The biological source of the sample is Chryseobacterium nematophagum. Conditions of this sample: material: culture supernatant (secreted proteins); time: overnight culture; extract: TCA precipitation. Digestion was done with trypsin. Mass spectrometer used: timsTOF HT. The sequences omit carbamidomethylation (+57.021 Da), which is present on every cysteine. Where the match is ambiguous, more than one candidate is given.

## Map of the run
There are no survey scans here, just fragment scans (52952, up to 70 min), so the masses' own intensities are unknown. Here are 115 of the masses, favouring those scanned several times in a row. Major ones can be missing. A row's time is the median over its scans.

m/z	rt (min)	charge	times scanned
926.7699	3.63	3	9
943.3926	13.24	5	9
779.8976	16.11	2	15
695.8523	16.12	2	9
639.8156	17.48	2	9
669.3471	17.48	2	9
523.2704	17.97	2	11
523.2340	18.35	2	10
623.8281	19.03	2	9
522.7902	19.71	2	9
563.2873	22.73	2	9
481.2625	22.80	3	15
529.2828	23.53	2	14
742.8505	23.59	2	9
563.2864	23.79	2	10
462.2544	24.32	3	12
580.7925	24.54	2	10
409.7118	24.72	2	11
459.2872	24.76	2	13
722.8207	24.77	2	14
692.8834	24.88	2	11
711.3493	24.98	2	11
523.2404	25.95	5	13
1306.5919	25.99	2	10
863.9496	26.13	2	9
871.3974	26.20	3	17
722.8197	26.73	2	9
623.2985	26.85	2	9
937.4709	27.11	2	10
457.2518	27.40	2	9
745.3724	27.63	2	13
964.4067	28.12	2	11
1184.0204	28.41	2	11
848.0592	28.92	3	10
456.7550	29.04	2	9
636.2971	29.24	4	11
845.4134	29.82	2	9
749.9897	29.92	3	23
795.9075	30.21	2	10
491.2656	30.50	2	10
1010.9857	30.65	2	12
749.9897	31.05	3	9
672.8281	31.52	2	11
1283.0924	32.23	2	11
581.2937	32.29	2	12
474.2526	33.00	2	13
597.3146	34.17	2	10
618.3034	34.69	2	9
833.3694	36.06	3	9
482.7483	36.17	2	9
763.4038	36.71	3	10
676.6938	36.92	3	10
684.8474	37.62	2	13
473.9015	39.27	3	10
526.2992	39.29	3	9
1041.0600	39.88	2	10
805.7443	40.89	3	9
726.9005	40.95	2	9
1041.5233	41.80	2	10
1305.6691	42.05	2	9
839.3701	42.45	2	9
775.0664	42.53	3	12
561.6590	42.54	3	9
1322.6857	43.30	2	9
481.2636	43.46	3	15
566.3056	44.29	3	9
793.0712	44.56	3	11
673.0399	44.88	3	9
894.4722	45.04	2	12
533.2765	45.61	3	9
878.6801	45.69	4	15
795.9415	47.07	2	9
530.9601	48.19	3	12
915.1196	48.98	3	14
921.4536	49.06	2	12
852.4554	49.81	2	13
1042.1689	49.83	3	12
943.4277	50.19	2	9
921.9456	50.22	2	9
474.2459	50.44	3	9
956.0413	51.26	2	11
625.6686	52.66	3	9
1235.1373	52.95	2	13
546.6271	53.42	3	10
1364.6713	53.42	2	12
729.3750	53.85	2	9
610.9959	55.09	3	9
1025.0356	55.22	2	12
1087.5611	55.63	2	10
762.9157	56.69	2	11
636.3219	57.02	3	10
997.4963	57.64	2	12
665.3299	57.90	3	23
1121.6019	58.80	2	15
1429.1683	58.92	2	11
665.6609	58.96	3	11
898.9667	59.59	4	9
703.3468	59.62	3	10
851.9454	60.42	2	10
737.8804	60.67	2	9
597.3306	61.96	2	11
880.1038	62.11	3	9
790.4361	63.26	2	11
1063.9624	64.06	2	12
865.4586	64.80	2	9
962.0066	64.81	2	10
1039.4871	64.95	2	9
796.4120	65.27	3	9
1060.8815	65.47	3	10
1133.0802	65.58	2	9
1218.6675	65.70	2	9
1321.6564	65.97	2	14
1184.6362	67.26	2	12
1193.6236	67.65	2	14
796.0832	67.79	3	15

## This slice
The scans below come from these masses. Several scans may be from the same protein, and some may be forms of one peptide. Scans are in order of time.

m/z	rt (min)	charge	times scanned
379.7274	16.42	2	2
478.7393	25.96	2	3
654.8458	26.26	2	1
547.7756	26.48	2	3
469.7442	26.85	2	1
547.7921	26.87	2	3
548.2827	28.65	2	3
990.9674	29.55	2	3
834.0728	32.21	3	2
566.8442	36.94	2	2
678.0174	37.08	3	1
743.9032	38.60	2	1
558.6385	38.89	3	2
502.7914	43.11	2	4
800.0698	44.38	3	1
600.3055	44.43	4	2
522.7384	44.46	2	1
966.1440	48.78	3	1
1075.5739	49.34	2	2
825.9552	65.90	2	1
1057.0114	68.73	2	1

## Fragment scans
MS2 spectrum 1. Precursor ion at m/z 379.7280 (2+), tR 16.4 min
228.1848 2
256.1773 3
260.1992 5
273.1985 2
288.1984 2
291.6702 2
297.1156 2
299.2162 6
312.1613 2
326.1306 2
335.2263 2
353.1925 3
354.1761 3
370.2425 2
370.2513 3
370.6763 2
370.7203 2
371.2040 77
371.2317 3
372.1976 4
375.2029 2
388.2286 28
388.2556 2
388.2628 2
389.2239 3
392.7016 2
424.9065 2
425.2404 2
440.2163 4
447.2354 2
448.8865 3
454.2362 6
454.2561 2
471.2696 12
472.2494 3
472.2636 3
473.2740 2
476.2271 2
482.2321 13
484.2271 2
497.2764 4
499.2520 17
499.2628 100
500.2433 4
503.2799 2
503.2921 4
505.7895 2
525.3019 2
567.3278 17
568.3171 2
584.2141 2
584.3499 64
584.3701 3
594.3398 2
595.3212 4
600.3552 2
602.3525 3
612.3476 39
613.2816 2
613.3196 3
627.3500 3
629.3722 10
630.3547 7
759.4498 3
Labelled peaks: -
Hits: no reliable match

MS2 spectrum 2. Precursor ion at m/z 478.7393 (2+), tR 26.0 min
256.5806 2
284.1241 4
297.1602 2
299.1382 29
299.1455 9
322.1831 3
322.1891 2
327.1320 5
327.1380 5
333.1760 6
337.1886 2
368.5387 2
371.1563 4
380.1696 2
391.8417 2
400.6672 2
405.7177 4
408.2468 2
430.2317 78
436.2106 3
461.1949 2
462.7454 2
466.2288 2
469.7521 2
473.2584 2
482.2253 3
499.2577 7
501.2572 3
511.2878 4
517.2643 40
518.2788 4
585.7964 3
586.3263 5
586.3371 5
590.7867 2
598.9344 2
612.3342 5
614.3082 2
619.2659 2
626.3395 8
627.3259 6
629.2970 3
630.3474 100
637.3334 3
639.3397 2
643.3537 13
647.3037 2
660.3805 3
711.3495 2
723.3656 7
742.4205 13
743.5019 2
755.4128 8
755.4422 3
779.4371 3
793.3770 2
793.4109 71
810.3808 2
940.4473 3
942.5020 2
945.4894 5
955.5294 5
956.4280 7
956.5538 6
Labelled peaks:
333.1760 → y3
430.2317 → y4
517.2643 → y5
630.3474 → y6
793.4109 → y7
327.1320 → b2
810.3808 → b7
499.2577 → y5-H2O
612.3342 → y6-H2O
299.1382 → a2
284.1241 → internal PGE
371.1563 → internal SPGE
Hits:
- YYLSPGEK	firm, 99%
Source protein: Porin family protein (D1631_16400, A0A3M7TJD5)

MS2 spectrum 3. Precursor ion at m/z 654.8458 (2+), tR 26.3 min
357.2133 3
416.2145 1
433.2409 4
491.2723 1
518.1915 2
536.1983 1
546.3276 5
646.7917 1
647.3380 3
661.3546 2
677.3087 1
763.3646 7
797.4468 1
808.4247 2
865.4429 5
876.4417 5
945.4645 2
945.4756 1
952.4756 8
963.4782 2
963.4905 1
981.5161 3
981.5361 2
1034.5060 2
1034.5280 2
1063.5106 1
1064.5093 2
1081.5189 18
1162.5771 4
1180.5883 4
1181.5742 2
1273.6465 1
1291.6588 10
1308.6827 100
Labelled peaks:
433.2409 → y4
546.3276 → y5
661.3546 → y6
808.4247 → y7
865.4429 → y8
952.4756 → y9
1081.5189 → y10
1180.5883 → y11
357.2133 → b3
763.3646 → b7
876.4417 → b8
963.4782 → b9
1034.5060 → b10
1162.5771 → b11
416.2145 → y4-NH3
1063.5106 → y10-H2O
945.4645 → b9-H2O
1308.6827 → p
Hits:
- KVESGFDISAQK	firm, 99%
Source protein: Metal-dependent hydrolase (D1632_11690, A0A3M7L8F6)

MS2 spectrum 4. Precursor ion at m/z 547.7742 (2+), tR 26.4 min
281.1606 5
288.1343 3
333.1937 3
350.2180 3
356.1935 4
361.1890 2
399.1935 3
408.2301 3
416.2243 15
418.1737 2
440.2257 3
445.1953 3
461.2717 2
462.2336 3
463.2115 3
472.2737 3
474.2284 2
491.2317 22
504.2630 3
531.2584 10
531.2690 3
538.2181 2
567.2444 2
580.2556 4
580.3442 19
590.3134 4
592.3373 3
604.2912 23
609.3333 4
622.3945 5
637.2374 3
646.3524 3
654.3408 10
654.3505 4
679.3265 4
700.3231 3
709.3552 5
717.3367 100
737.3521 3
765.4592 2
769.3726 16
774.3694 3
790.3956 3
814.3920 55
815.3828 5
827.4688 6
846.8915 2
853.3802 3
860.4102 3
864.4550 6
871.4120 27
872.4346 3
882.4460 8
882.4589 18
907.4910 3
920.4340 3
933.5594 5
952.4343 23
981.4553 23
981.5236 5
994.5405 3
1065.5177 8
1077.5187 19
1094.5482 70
Labelled peaks: -
Hits: unidentified

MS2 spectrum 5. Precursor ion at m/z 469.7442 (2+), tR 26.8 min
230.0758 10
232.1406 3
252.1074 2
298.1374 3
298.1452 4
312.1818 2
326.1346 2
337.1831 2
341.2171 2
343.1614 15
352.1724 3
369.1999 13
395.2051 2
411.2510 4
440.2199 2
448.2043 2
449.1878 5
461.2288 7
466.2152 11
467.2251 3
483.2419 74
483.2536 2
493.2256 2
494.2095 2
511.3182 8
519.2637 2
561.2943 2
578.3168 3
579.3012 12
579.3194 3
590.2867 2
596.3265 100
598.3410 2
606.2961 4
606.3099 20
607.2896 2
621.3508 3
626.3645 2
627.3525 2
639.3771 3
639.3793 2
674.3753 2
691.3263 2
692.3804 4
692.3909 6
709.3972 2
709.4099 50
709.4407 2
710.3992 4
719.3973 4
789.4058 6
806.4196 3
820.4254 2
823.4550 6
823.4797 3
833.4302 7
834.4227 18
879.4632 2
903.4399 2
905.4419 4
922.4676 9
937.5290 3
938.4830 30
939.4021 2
Labelled peaks:
232.1406 → y2
369.1999 → y3
483.2419 → y4
596.3265 → y5
709.4099 → y6
823.4550 → y7
230.0758 → b2
343.1614 → b3
352.1724 → y3-NH3
466.2152 → y4-NH3
579.3012 → y5-NH3
692.3804 → y6-NH3
806.4196 → y7-NH3
326.1346 → b3-NH3
461.2288 → p-NH3²⁺
938.4830 → p
252.1074 → internal NH
341.2171 → internal NLL
Hits:
- DNLLNHGR	firm, 99%
Source protein: Porin family protein (D1631_16400, A0A3M7TJD5)

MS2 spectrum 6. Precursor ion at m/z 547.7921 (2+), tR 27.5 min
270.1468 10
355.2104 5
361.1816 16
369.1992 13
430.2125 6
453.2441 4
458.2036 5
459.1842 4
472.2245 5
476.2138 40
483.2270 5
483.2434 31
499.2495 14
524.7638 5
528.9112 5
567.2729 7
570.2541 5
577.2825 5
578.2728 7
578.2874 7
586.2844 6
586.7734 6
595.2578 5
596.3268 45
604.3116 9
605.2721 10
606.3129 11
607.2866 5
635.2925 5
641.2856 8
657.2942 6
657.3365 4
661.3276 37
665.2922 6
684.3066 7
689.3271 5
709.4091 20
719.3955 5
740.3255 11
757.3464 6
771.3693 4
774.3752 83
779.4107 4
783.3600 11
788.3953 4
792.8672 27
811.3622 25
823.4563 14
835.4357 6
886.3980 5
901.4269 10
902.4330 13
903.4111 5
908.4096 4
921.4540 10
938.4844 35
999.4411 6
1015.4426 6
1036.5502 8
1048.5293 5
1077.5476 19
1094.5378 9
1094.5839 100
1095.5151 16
Compared with scan 5, the neutral mass is about 156.10 Da heavier. Recurring here: that scan's y3, y4, y5, y6 and y7. Moved by the same mass: that scan's b3 to 499.2495 (b5 here).
Labelled peaks:
369.1992 → y3
483.2434 → y4
596.3268 → y5
709.4091 → y6
355.2104 → y6²⁺
823.4563 → y7
938.4844 → y8
499.2495 → b5
921.4540 → y8-NH3
Hits:
- GVDNLLNHGR	firm, 99%
Source protein: Porin family protein (D1631_16400, A0A3M7TJD5)

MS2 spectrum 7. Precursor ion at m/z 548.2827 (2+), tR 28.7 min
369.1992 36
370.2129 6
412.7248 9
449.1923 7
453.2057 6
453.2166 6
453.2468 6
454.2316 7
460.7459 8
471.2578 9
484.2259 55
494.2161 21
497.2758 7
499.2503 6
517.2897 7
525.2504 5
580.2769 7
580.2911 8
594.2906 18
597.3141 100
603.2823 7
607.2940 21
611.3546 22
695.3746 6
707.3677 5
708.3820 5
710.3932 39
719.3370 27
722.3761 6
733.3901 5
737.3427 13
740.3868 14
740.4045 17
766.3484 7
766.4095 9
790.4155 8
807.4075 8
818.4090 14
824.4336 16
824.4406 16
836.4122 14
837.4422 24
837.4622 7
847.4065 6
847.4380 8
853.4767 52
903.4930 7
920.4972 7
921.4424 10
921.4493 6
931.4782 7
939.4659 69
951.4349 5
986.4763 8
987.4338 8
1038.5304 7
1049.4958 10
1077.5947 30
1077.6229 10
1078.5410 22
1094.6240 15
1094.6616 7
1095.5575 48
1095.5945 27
Relative to scan 6, this peptide measures about 0.98 Da heavier. Recurring here: that scan's b5 and y3. Moved by the same mass: scan 6's y4 to 484.2259, y5 to 597.3141, y6 to 710.3932, y7 to 824.4406, y8 to 939.4659.
Labelled peaks:
369.1992 → y3
484.2259 → y4
597.3141 → y5
710.3932 → y6
824.4406 → y7
412.7248 → y7²⁺
939.4659 → y8
1038.5304 → y9
499.2503 → b5
921.4424 → b9
580.2769 → y5-NH3
807.4075 → y7-NH3
921.4493 → y8-H2O
471.2578 → a5
1095.5575 → p
Hits:
- GVDNLLN(+0.98)HGR	firm, 99%
Source protein: Porin family protein (D1631_16400, A0A3M7TJD5)

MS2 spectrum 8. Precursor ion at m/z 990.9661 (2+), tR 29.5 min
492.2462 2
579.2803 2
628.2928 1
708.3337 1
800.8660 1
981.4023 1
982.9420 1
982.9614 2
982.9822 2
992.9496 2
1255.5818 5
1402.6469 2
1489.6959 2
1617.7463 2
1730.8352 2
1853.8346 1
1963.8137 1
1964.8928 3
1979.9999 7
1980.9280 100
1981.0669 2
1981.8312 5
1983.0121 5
Labelled peaks:
1255.5818 → y12
628.2928 → y12²⁺
1402.6469 → y13
1489.6959 → y14
1617.7463 → y15
1730.8352 → y16
492.2462 → b4
579.2803 → b5
800.8660 → y15-NH3²⁺
708.3337 → b6-H2O
1980.9280 → p
Hits:
- SYIQSFPNQGHTMNASAK	good, 90%
Source protein: Alpha/beta hydrolase (D1632_03905, A0A3M7LG72)

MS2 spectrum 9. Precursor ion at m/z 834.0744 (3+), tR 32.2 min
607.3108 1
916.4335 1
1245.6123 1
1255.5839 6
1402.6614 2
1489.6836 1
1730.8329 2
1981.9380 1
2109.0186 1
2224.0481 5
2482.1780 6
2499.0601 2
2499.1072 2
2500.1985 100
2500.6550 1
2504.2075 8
Relative to scan 8, this peptide measures about 519.28 Da heavier. Shared peaks include scan 8's y12, y13, y14 and y16.
Labelled peaks:
916.4335 → y9
1255.5839 → y12
1402.6614 → y13
1489.6836 → y14
1730.8329 → y16
2109.0186 → y19
2224.0481 → y20
607.3108 → b5
1245.6123 → b10
2500.1985 → p
Hits:
- YIDKSYIQSFPNQGHTMNASAK	good, 90%
Source protein: Alpha/beta hydrolase (D1632_03905, A0A3M7LG72)

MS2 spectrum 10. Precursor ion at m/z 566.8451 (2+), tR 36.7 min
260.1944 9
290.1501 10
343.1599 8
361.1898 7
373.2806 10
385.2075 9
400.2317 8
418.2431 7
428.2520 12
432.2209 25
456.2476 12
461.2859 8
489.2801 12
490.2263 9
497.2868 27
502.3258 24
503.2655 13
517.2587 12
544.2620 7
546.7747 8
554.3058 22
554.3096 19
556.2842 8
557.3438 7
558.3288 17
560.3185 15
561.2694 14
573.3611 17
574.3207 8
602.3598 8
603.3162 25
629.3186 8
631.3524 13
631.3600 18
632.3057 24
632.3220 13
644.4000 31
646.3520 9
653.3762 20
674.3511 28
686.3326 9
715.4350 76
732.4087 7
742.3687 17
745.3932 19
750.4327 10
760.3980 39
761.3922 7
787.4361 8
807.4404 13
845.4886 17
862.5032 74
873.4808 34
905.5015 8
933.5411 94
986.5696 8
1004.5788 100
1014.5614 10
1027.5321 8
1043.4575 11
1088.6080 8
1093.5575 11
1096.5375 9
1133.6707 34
Labelled peaks:
260.1944 → y2
373.2806 → y3
502.3258 → y4
573.3611 → y5
644.4000 → y6
715.4350 → y7
862.5032 → y8
933.5411 → y9
1004.5788 → y10
418.2431 → b4
489.2801 → b5
560.3185 → b6
631.3524 → b7
760.3980 → b8
873.4808 → b9
986.5696 → b10
400.2317 → b4-H2O
461.2859 → a5
732.4087 → a8
845.4886 → a9
558.3288 → p-NH3²⁺
290.1501 → internal AAF
343.1599 → internal AAAE
361.1898 → internal AAFA
385.2075 → internal AAEL
Hits:
- KAAFAAAELLK	firm, 99%
Source protein: Metal-dependent hydrolase (D1632_11690, A0A3M7L8F6)

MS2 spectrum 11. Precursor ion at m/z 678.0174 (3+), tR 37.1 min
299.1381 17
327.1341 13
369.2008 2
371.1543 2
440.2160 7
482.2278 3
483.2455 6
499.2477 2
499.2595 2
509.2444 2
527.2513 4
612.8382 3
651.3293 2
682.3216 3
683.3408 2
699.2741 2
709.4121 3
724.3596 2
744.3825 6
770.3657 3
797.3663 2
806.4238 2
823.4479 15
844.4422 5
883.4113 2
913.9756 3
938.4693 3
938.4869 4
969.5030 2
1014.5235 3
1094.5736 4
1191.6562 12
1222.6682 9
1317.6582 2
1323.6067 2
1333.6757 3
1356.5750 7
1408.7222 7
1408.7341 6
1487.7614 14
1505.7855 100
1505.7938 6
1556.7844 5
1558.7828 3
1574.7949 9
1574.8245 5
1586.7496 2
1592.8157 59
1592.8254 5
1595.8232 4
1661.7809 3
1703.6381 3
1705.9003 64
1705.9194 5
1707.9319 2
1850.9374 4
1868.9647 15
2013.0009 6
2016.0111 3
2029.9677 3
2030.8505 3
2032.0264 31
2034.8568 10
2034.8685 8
Relative to scan 6, this peptide measures about 937.46 Da heavier. Recurring here: scan 6's y3, y4, y6, y7 and y8.
Labelled peaks:
369.2008 → y3
483.2455 → y4
709.4121 → y6
823.4479 → y7
938.4869 → y8
1094.5736 → y10
1222.6682 → y11
1408.7341 → y13
1505.7855 → y14
1592.8157 → y15
1705.9003 → y16
1868.9647 → y17
327.1341 → b2
440.2160 → b3
527.2513 → b4
938.4693 → b8
806.4238 → y7-NH3
1574.7949 → y15-H2O
844.4422 → y16-H2O²⁺
509.2444 → b4-H2O
299.1381 → a2
499.2595 → a4
2032.0264 → p
371.1543 → internal SPGE
Hits:
- YYLSPGEKGVDNLLNHGR	firm, 99%
Source protein: Porin family protein (D1631_16400, A0A3M7TJD5)

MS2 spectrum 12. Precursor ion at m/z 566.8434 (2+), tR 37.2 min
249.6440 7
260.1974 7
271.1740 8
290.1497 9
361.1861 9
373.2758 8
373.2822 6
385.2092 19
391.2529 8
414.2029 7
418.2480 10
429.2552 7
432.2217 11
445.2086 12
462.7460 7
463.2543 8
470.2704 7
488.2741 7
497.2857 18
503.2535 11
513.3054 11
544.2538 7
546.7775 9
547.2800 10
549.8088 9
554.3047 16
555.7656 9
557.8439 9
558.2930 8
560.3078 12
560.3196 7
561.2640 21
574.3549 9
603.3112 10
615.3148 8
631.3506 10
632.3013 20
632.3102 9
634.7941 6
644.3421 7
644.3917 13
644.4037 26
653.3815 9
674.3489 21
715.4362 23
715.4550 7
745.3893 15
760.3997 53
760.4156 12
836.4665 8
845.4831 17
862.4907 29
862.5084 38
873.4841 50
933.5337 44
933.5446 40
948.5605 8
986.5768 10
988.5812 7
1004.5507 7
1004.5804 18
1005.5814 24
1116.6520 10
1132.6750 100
The same precursor as scan 10. Shared peaks include that scan's b10, y2, y3, y6, y7, y8, y9 and y10.
Labelled peaks:
260.1974 → y2
373.2822 → y3
644.4037 → y6
715.4362 → y7
862.5084 → y8
933.5446 → y9
1004.5804 → y10
271.1740 → b3
418.2480 → b4
560.3196 → b6
631.3506 → b7
760.3997 → b8
873.4841 → b9
986.5768 → b10
845.4831 → y8-NH3
1132.6750 → p
290.1497 → internal AAF
361.1861 → internal AAFA
385.2092 → internal AAEL
Hits:
- KAAFAAAELLK	firm, 99%
Source protein: Metal-dependent hydrolase (D1632_11690, A0A3M7L8F6)

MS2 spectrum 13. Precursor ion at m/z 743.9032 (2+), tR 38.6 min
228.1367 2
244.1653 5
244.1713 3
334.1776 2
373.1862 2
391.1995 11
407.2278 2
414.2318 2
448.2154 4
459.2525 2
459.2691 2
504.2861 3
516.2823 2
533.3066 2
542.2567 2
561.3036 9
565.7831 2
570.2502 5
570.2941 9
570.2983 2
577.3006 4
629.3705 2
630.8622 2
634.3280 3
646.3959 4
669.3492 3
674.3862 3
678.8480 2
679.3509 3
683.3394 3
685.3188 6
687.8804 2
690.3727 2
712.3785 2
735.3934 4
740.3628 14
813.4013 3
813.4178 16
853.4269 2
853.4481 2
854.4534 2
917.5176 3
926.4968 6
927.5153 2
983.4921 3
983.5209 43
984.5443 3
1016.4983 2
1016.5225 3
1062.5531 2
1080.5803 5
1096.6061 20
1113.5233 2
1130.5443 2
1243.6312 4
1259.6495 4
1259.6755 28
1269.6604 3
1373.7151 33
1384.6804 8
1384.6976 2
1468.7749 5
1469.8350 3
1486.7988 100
Labelled peaks:
244.1653 → y2
407.2278 → y3
570.2941 → y4
685.3188 → y5
813.4178 → y6
926.4968 → y7
983.5209 → y8
1096.6061 → y9
1259.6755 → y10
1373.7151 → y11
228.1367 → b2
391.1995 → b3
504.2861 → b4
561.3036 → b5
674.3862 → b6
917.5176 → b8
459.2525 → b8²⁺
1080.5803 → b9
1243.6312 → b10
678.8480 → y11-NH3²⁺
373.1862 → b3-H2O
1062.5531 → b9-H2O
533.3066 → a5
646.3959 → a6
735.3934 → p-NH3²⁺
1486.7988 → p
334.1776 → internal YLG
679.3509 → y11-NH3²⁺ 13C
Hits:
- INYLGIKDYYPK	firm, 99%
Source protein: 3-deoxy-D-manno-octulosonate 8-phosphate phosphatase (D1632_02070, A0A3M7LGS4)

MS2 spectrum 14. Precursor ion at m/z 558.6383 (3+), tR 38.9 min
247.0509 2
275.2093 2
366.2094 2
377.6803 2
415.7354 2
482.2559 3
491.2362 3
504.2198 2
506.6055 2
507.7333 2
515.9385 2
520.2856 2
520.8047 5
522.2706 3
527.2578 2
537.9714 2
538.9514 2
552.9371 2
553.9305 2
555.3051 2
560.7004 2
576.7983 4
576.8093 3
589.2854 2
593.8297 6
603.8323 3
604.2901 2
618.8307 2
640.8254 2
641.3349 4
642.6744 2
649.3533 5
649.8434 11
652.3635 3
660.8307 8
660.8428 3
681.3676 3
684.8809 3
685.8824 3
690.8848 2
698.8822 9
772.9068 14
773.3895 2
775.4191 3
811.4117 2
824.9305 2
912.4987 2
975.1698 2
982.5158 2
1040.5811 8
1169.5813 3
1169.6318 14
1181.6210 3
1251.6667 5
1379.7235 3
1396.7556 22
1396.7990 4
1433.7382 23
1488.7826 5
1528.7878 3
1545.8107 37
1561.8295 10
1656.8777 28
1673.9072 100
Labelled peaks:
1488.7826 → y14
1545.8107 → y15
515.9385 → y15³⁺
1040.5811 → b11
520.8047 → b11²⁺
1169.6318 → b12
649.3533 → b13²⁺
1396.7556 → b14
698.8822 → b14²⁺
1528.7878 → y15-NH3
811.4117 → b9-NH3
576.8093 → b12-NH3²⁺
640.8254 → b13-NH3²⁺
1379.7235 → b14-NH3
1673.9072 → p
Hits:
- KGGSGAVRDVIEQVMK	good, 90%
Source protein: 3-deoxy-D-manno-octulosonate 8-phosphate phosphatase (D1632_02070, A0A3M7LGS4)

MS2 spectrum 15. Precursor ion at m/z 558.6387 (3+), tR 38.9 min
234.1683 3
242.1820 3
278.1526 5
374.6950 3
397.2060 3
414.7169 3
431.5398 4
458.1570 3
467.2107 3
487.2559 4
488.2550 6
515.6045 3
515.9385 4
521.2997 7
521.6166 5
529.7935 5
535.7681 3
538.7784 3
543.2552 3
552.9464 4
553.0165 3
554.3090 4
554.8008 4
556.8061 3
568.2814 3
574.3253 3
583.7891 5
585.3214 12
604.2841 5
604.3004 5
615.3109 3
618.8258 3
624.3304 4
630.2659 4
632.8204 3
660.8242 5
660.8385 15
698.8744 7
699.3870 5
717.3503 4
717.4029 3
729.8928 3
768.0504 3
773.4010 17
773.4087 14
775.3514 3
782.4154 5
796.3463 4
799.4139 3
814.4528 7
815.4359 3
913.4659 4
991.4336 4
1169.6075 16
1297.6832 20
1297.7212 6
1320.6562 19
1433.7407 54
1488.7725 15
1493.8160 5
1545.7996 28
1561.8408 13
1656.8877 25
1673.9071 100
The same precursor as scan 14 and at about the same time. Shared peaks include scan 14's b12, b14²⁺, y14, y15 and y15³⁺.
Labelled peaks:
278.1526 → y2
1488.7725 → y14
1545.7996 → y15
773.4087 → y15²⁺
515.9385 → y15³⁺
414.7169 → b9²⁺
1169.6075 → b12
585.3214 → b12²⁺
1297.6832 → b13
698.8744 → b14²⁺
488.2550 → y4-NH3
Hits:
- KGGSGAVRDVIEQVMK	good, 90%
Source protein: 3-deoxy-D-manno-octulosonate 8-phosphate phosphatase (D1632_02070, A0A3M7LGS4)

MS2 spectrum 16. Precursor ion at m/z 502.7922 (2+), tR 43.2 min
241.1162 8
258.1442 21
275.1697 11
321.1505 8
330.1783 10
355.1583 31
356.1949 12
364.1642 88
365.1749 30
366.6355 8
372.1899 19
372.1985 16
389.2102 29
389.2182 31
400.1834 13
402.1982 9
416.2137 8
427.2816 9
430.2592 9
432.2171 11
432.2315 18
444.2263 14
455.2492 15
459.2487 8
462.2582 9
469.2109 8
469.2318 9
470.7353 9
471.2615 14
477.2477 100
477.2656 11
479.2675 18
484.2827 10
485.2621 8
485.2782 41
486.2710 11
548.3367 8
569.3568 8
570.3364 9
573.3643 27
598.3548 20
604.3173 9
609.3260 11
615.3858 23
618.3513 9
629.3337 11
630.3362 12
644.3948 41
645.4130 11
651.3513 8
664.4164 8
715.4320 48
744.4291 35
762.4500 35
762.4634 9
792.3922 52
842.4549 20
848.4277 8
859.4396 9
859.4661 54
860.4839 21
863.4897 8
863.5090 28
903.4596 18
Against scan 12, this peptide measures about 128.10 Da lighter. Recurring here: that scan's y6 and y7. Moved by the same mass: that scan's b6 to 432.2171 (b5 here).
Labelled peaks:
573.3643 → y5
644.3948 → y6
715.4320 → y7
432.2171 → b5
Hits:
- AAFAAAELLK	good, 90%
Source protein: Metal-dependent hydrolase (D1632_11690, A0A3M7L8F6)

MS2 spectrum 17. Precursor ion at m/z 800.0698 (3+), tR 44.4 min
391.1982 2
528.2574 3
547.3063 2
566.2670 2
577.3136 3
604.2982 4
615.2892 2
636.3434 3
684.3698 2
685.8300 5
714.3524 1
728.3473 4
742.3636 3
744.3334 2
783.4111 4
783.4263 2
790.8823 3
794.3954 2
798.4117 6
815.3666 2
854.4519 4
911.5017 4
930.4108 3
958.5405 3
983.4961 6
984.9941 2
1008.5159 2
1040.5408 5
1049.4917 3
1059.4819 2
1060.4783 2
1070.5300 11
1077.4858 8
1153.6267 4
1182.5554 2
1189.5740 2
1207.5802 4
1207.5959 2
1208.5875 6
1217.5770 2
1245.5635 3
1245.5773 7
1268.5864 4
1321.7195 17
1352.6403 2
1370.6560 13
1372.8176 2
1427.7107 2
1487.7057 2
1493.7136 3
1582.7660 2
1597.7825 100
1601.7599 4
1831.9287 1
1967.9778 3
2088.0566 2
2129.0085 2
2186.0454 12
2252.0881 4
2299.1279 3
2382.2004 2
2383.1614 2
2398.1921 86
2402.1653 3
Labelled peaks:
547.3063 → y5
684.3698 → y6
798.4117 → y7
911.5017 → y8
1040.5408 → y9
1153.6267 → y10
577.3136 → y10²⁺
1321.7195 → y12
1831.9287 → y16
984.9941 → y17²⁺
2129.0085 → y18
2186.0454 → y19
2299.1279 → y20
930.4108 → b8
1077.4858 → b9
1245.5773 → b11
1487.7057 → b13
2252.0881 → b20
391.1982 → y7-NH3²⁺
1059.4819 → b9-H2O
1582.7660 → b14-H2O
1049.4917 → a9
1217.5770 → a11
794.3954 → p-NH3³⁺
2398.1921 → p
1060.4783 → b9-H2O 13C
Hits:
- VIGCHFDTFPAIEINHESALK	firm, 99%
Source protein: Metal-dependent hydrolase (D1632_11690, A0A3M7L8F6)
Further peaks fit a co-eluting peptide: NLYHSEAFSINFR [z=2] - b4 528.2574, b5 615.2892, b6 744.3334, b7 815.3666, y7 854.4519, y8 983.4961, y9 1070.5300, y10 1207.5959, y11 1370.6560

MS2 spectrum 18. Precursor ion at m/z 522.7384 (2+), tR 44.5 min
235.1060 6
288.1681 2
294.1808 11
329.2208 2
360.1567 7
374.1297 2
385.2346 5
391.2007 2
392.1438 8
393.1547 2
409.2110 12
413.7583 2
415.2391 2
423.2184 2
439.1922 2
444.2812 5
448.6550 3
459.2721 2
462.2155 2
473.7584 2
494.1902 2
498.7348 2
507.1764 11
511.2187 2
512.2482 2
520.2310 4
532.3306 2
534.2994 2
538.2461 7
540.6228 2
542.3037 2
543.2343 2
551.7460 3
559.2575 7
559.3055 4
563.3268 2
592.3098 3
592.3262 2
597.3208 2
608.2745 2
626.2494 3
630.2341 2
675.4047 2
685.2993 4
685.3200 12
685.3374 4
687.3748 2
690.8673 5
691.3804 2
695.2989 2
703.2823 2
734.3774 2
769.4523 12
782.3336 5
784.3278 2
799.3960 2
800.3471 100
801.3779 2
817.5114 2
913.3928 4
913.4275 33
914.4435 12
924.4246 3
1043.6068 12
Labelled peaks:
294.1808 → y2
409.2110 → y3
538.2461 → y4
685.3200 → y5
800.3471 → y6
913.4275 → y7
360.1567 → b3
391.2007 → y3-H2O
520.2310 → y4-H2O
782.3336 → y6-H2O
392.1438 → internal DFE
Hits:
- MIDFEDFK	firm, 99%
Source protein: 3-deoxy-D-manno-octulosonate 8-phosphate phosphatase (D1632_02070, A0A3M7LGS4)

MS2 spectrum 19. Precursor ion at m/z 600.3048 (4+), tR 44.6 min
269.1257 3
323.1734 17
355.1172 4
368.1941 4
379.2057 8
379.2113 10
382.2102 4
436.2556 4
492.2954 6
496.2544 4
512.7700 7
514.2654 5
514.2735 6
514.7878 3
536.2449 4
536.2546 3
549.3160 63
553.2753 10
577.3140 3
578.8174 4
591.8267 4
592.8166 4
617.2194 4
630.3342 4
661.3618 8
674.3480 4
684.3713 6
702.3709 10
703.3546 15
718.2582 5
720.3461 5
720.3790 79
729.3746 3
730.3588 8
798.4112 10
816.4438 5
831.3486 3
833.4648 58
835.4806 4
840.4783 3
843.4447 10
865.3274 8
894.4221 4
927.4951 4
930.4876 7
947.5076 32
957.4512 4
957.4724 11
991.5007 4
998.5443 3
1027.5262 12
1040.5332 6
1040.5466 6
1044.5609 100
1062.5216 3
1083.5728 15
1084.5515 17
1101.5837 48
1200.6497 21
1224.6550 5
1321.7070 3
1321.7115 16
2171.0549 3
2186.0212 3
Same neutral mass as scan 17, in a different charge state and at about the same time. The peaks in common include that scan's y6, y7, y9, y10²⁺, y12 and y19.
Labelled peaks:
684.3713 → y6
798.4112 → y7
1040.5332 → y9
577.3140 → y10²⁺
1224.6550 → y11
1321.7115 → y12
661.3618 → y12²⁺
2186.0212 → y19
Hits:
- VIGCHFDTFPAIEINHESALK	good, 90%
Source protein: Metal-dependent hydrolase (D1632_11690, A0A3M7L8F6)

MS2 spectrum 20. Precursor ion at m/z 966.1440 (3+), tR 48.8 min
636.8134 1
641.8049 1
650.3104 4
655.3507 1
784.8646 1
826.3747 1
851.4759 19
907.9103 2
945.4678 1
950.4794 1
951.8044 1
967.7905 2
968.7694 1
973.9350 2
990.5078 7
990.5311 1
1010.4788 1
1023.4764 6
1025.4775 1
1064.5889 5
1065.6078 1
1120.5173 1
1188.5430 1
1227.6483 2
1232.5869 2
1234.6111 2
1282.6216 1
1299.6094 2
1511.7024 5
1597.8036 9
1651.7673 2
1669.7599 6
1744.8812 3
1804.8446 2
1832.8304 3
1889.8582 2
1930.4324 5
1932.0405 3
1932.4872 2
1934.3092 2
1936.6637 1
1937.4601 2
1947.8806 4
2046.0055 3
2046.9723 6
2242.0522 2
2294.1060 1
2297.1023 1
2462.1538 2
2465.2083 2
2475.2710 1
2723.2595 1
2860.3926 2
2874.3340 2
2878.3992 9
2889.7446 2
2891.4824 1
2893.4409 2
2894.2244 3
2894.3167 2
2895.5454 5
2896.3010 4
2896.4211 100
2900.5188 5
Labelled peaks:
655.3507 → y5
851.4759 → y7
1064.5889 → y10
1227.6483 → y11
1597.8036 → y15
1744.8812 → y16
1010.4788 → y19²⁺
2294.1060 → y21
1299.6094 → b12
650.3104 → b12²⁺
1511.7024 → b14
784.8646 → b15²⁺
1669.7599 → b16
1832.8304 → b17
1889.8582 → b18
973.9350 → b19²⁺
1023.4764 → b20²⁺
2242.0522 → b22
2462.1538 → b24
990.5311 → y9-NH3
1651.7673 → b16-H2O
826.3747 → b16-H2O²⁺
907.9103 → b17-H2O²⁺
2896.4211 → p
Hits:
- ISMVTAHHTSSFPDGTYGGVPVGYIFR	firm, 99%
Source protein: Metal-dependent hydrolase (D1632_11690, A0A3M7L8F6)

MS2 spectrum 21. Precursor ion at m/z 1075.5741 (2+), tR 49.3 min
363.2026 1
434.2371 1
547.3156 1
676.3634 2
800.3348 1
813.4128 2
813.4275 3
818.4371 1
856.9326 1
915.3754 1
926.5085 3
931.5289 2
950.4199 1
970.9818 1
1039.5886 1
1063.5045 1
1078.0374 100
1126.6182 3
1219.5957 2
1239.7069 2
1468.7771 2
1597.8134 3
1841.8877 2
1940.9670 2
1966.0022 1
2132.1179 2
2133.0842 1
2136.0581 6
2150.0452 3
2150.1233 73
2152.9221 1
Labelled peaks:
950.4199 → y9
1063.5045 → y10
1219.5957 → y12
1966.0022 → y18
818.4371 → b7
931.5289 → b8
Hits:
- ALKNDYLIGVITGGNDEMVK	good, 90%
Source protein: 3-deoxy-D-manno-octulosonate 8-phosphate phosphatase (D1632_02070, A0A3M7LGS4)

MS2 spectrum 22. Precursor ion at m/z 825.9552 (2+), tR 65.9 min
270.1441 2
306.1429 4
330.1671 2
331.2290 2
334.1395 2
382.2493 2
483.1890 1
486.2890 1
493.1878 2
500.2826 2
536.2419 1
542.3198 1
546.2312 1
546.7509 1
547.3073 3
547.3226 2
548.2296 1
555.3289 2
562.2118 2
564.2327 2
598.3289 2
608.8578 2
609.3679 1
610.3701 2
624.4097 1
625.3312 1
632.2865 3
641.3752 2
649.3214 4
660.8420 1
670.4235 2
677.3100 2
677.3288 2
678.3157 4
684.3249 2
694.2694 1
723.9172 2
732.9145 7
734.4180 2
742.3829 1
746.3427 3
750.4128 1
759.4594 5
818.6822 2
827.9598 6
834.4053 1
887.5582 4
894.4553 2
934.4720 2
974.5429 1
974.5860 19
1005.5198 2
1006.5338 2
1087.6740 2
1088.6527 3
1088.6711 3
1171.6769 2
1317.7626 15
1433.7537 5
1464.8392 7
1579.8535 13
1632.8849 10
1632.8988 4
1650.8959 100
Labelled peaks: -
Hits: unassigned

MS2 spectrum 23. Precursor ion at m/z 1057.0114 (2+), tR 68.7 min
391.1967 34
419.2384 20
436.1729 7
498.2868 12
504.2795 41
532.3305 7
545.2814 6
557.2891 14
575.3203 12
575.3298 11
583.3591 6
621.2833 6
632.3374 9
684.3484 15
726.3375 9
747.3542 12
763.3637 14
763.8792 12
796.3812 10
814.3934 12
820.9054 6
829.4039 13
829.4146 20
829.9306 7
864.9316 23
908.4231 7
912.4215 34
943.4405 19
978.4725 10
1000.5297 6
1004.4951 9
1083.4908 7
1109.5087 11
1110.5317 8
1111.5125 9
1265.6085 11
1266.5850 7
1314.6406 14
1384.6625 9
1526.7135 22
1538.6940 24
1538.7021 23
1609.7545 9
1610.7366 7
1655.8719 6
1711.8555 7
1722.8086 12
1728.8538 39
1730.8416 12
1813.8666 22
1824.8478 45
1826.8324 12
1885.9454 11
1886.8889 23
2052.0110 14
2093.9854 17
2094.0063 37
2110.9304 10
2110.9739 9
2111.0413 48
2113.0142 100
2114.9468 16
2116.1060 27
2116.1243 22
Labelled peaks:
419.2384 → y3
532.3305 → y4
978.4725 → y8
1109.5087 → y9
1265.6085 → y11
1538.6940 → y14
1609.7545 → y15
1722.8086 → y16
943.4405 → y17²⁺
391.1967 → b3
504.2795 → b4
575.3203 → b5
632.3374 → b6
747.3542 → b7
1004.4951 → b10
1824.8478 → b17-NH3
2113.0142 → p
Hits:
- NIYLAGDTGVMADMELFPR	firm, 99%
Source protein: Metal-dependent hydrolase (D1632_11690, A0A3M7L8F6)

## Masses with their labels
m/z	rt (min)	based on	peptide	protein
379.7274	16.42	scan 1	no label	-
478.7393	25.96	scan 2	YYLSPGEK	Porin family protein (A0A3M7TJD5)
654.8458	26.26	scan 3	KVESGFDISAQK	Metal-dependent hydrolase (A0A3M7L8F6)
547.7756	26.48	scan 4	no label	-
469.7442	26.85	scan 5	DNLLNHGR	Porin family protein (A0A3M7TJD5)
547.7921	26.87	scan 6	GVDNLLNHGR	Porin family protein (A0A3M7TJD5)
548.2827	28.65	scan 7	GVDNLLN(+0.98)HGR	Porin family protein (A0A3M7TJD5)
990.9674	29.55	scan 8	SYIQSFPNQGHTMNASAK	Alpha/beta hydrolase (A0A3M7LG72)
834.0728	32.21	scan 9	YIDKSYIQSFPNQGHTMNASAK	Alpha/beta hydrolase (A0A3M7LG72)
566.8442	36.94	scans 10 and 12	KAAFAAAELLK	Metal-dependent hydrolase (A0A3M7L8F6)
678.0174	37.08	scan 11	YYLSPGEKGVDNLLNHGR	Porin family protein (A0A3M7TJD5)
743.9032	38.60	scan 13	INYLGIKDYYPK	3-deoxy-D-manno-octulosonate 8-phosphate phosphatase (A0A3M7LGS4)
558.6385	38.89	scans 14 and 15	KGGSGAVRDVIEQVMK	3-deoxy-D-manno-octulosonate 8-phosphate phosphatase (A0A3M7LGS4)
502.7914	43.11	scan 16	AAFAAAELLK	Metal-dependent hydrolase (A0A3M7L8F6)
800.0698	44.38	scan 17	VIGCHFDTFPAIEINHESALK	Metal-dependent hydrolase (A0A3M7L8F6)
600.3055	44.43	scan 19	VIGCHFDTFPAIEINHESALK	Metal-dependent hydrolase (A0A3M7L8F6)
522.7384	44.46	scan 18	MIDFEDFK	3-deoxy-D-manno-octulosonate 8-phosphate phosphatase (A0A3M7LGS4)
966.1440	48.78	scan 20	ISMVTAHHTSSFPDGTYGGVPVGYIFR	Metal-dependent hydrolase (A0A3M7L8F6)
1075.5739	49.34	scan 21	ALKNDYLIGVITGGNDEMVK	3-deoxy-D-manno-octulosonate 8-phosphate phosphatase (A0A3M7LGS4)
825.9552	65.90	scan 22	no label	-
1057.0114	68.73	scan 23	NIYLAGDTGVMADMELFPR	Metal-dependent hydrolase (A0A3M7L8F6)

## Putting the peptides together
- Scans 2, 5, 6, 7 and 11: 4 peptides of Porin family protein (D1631_16400, A0A3M7TJD5). These scans cover residues 94-111 of its 196 residues.
- Scans 3, 10, 12, 16, 17, 19, 20 and 23: 6 peptides of Metal-dependent hydrolase (D1632_11690, A0A3M7L8F6). These scans cover residues 30-41, 102-128, 134-152, 174-184 and 188-208 of its 228 residues.
- Scans 8 and 9: 2 peptides of Alpha/beta hydrolase (D1632_03905, A0A3M7LG72). These scans cover residues 281-302 of its 315 residues.
- Scans 13, 14, 15, 18 and 21: 4 peptides of 3-deoxy-D-manno-octulosonate 8-phosphate phosphatase (D1632_02070, A0A3M7LGS4). These scans cover residues 49-68, 71-82, 87-94 and 144-159 of its 172 residues.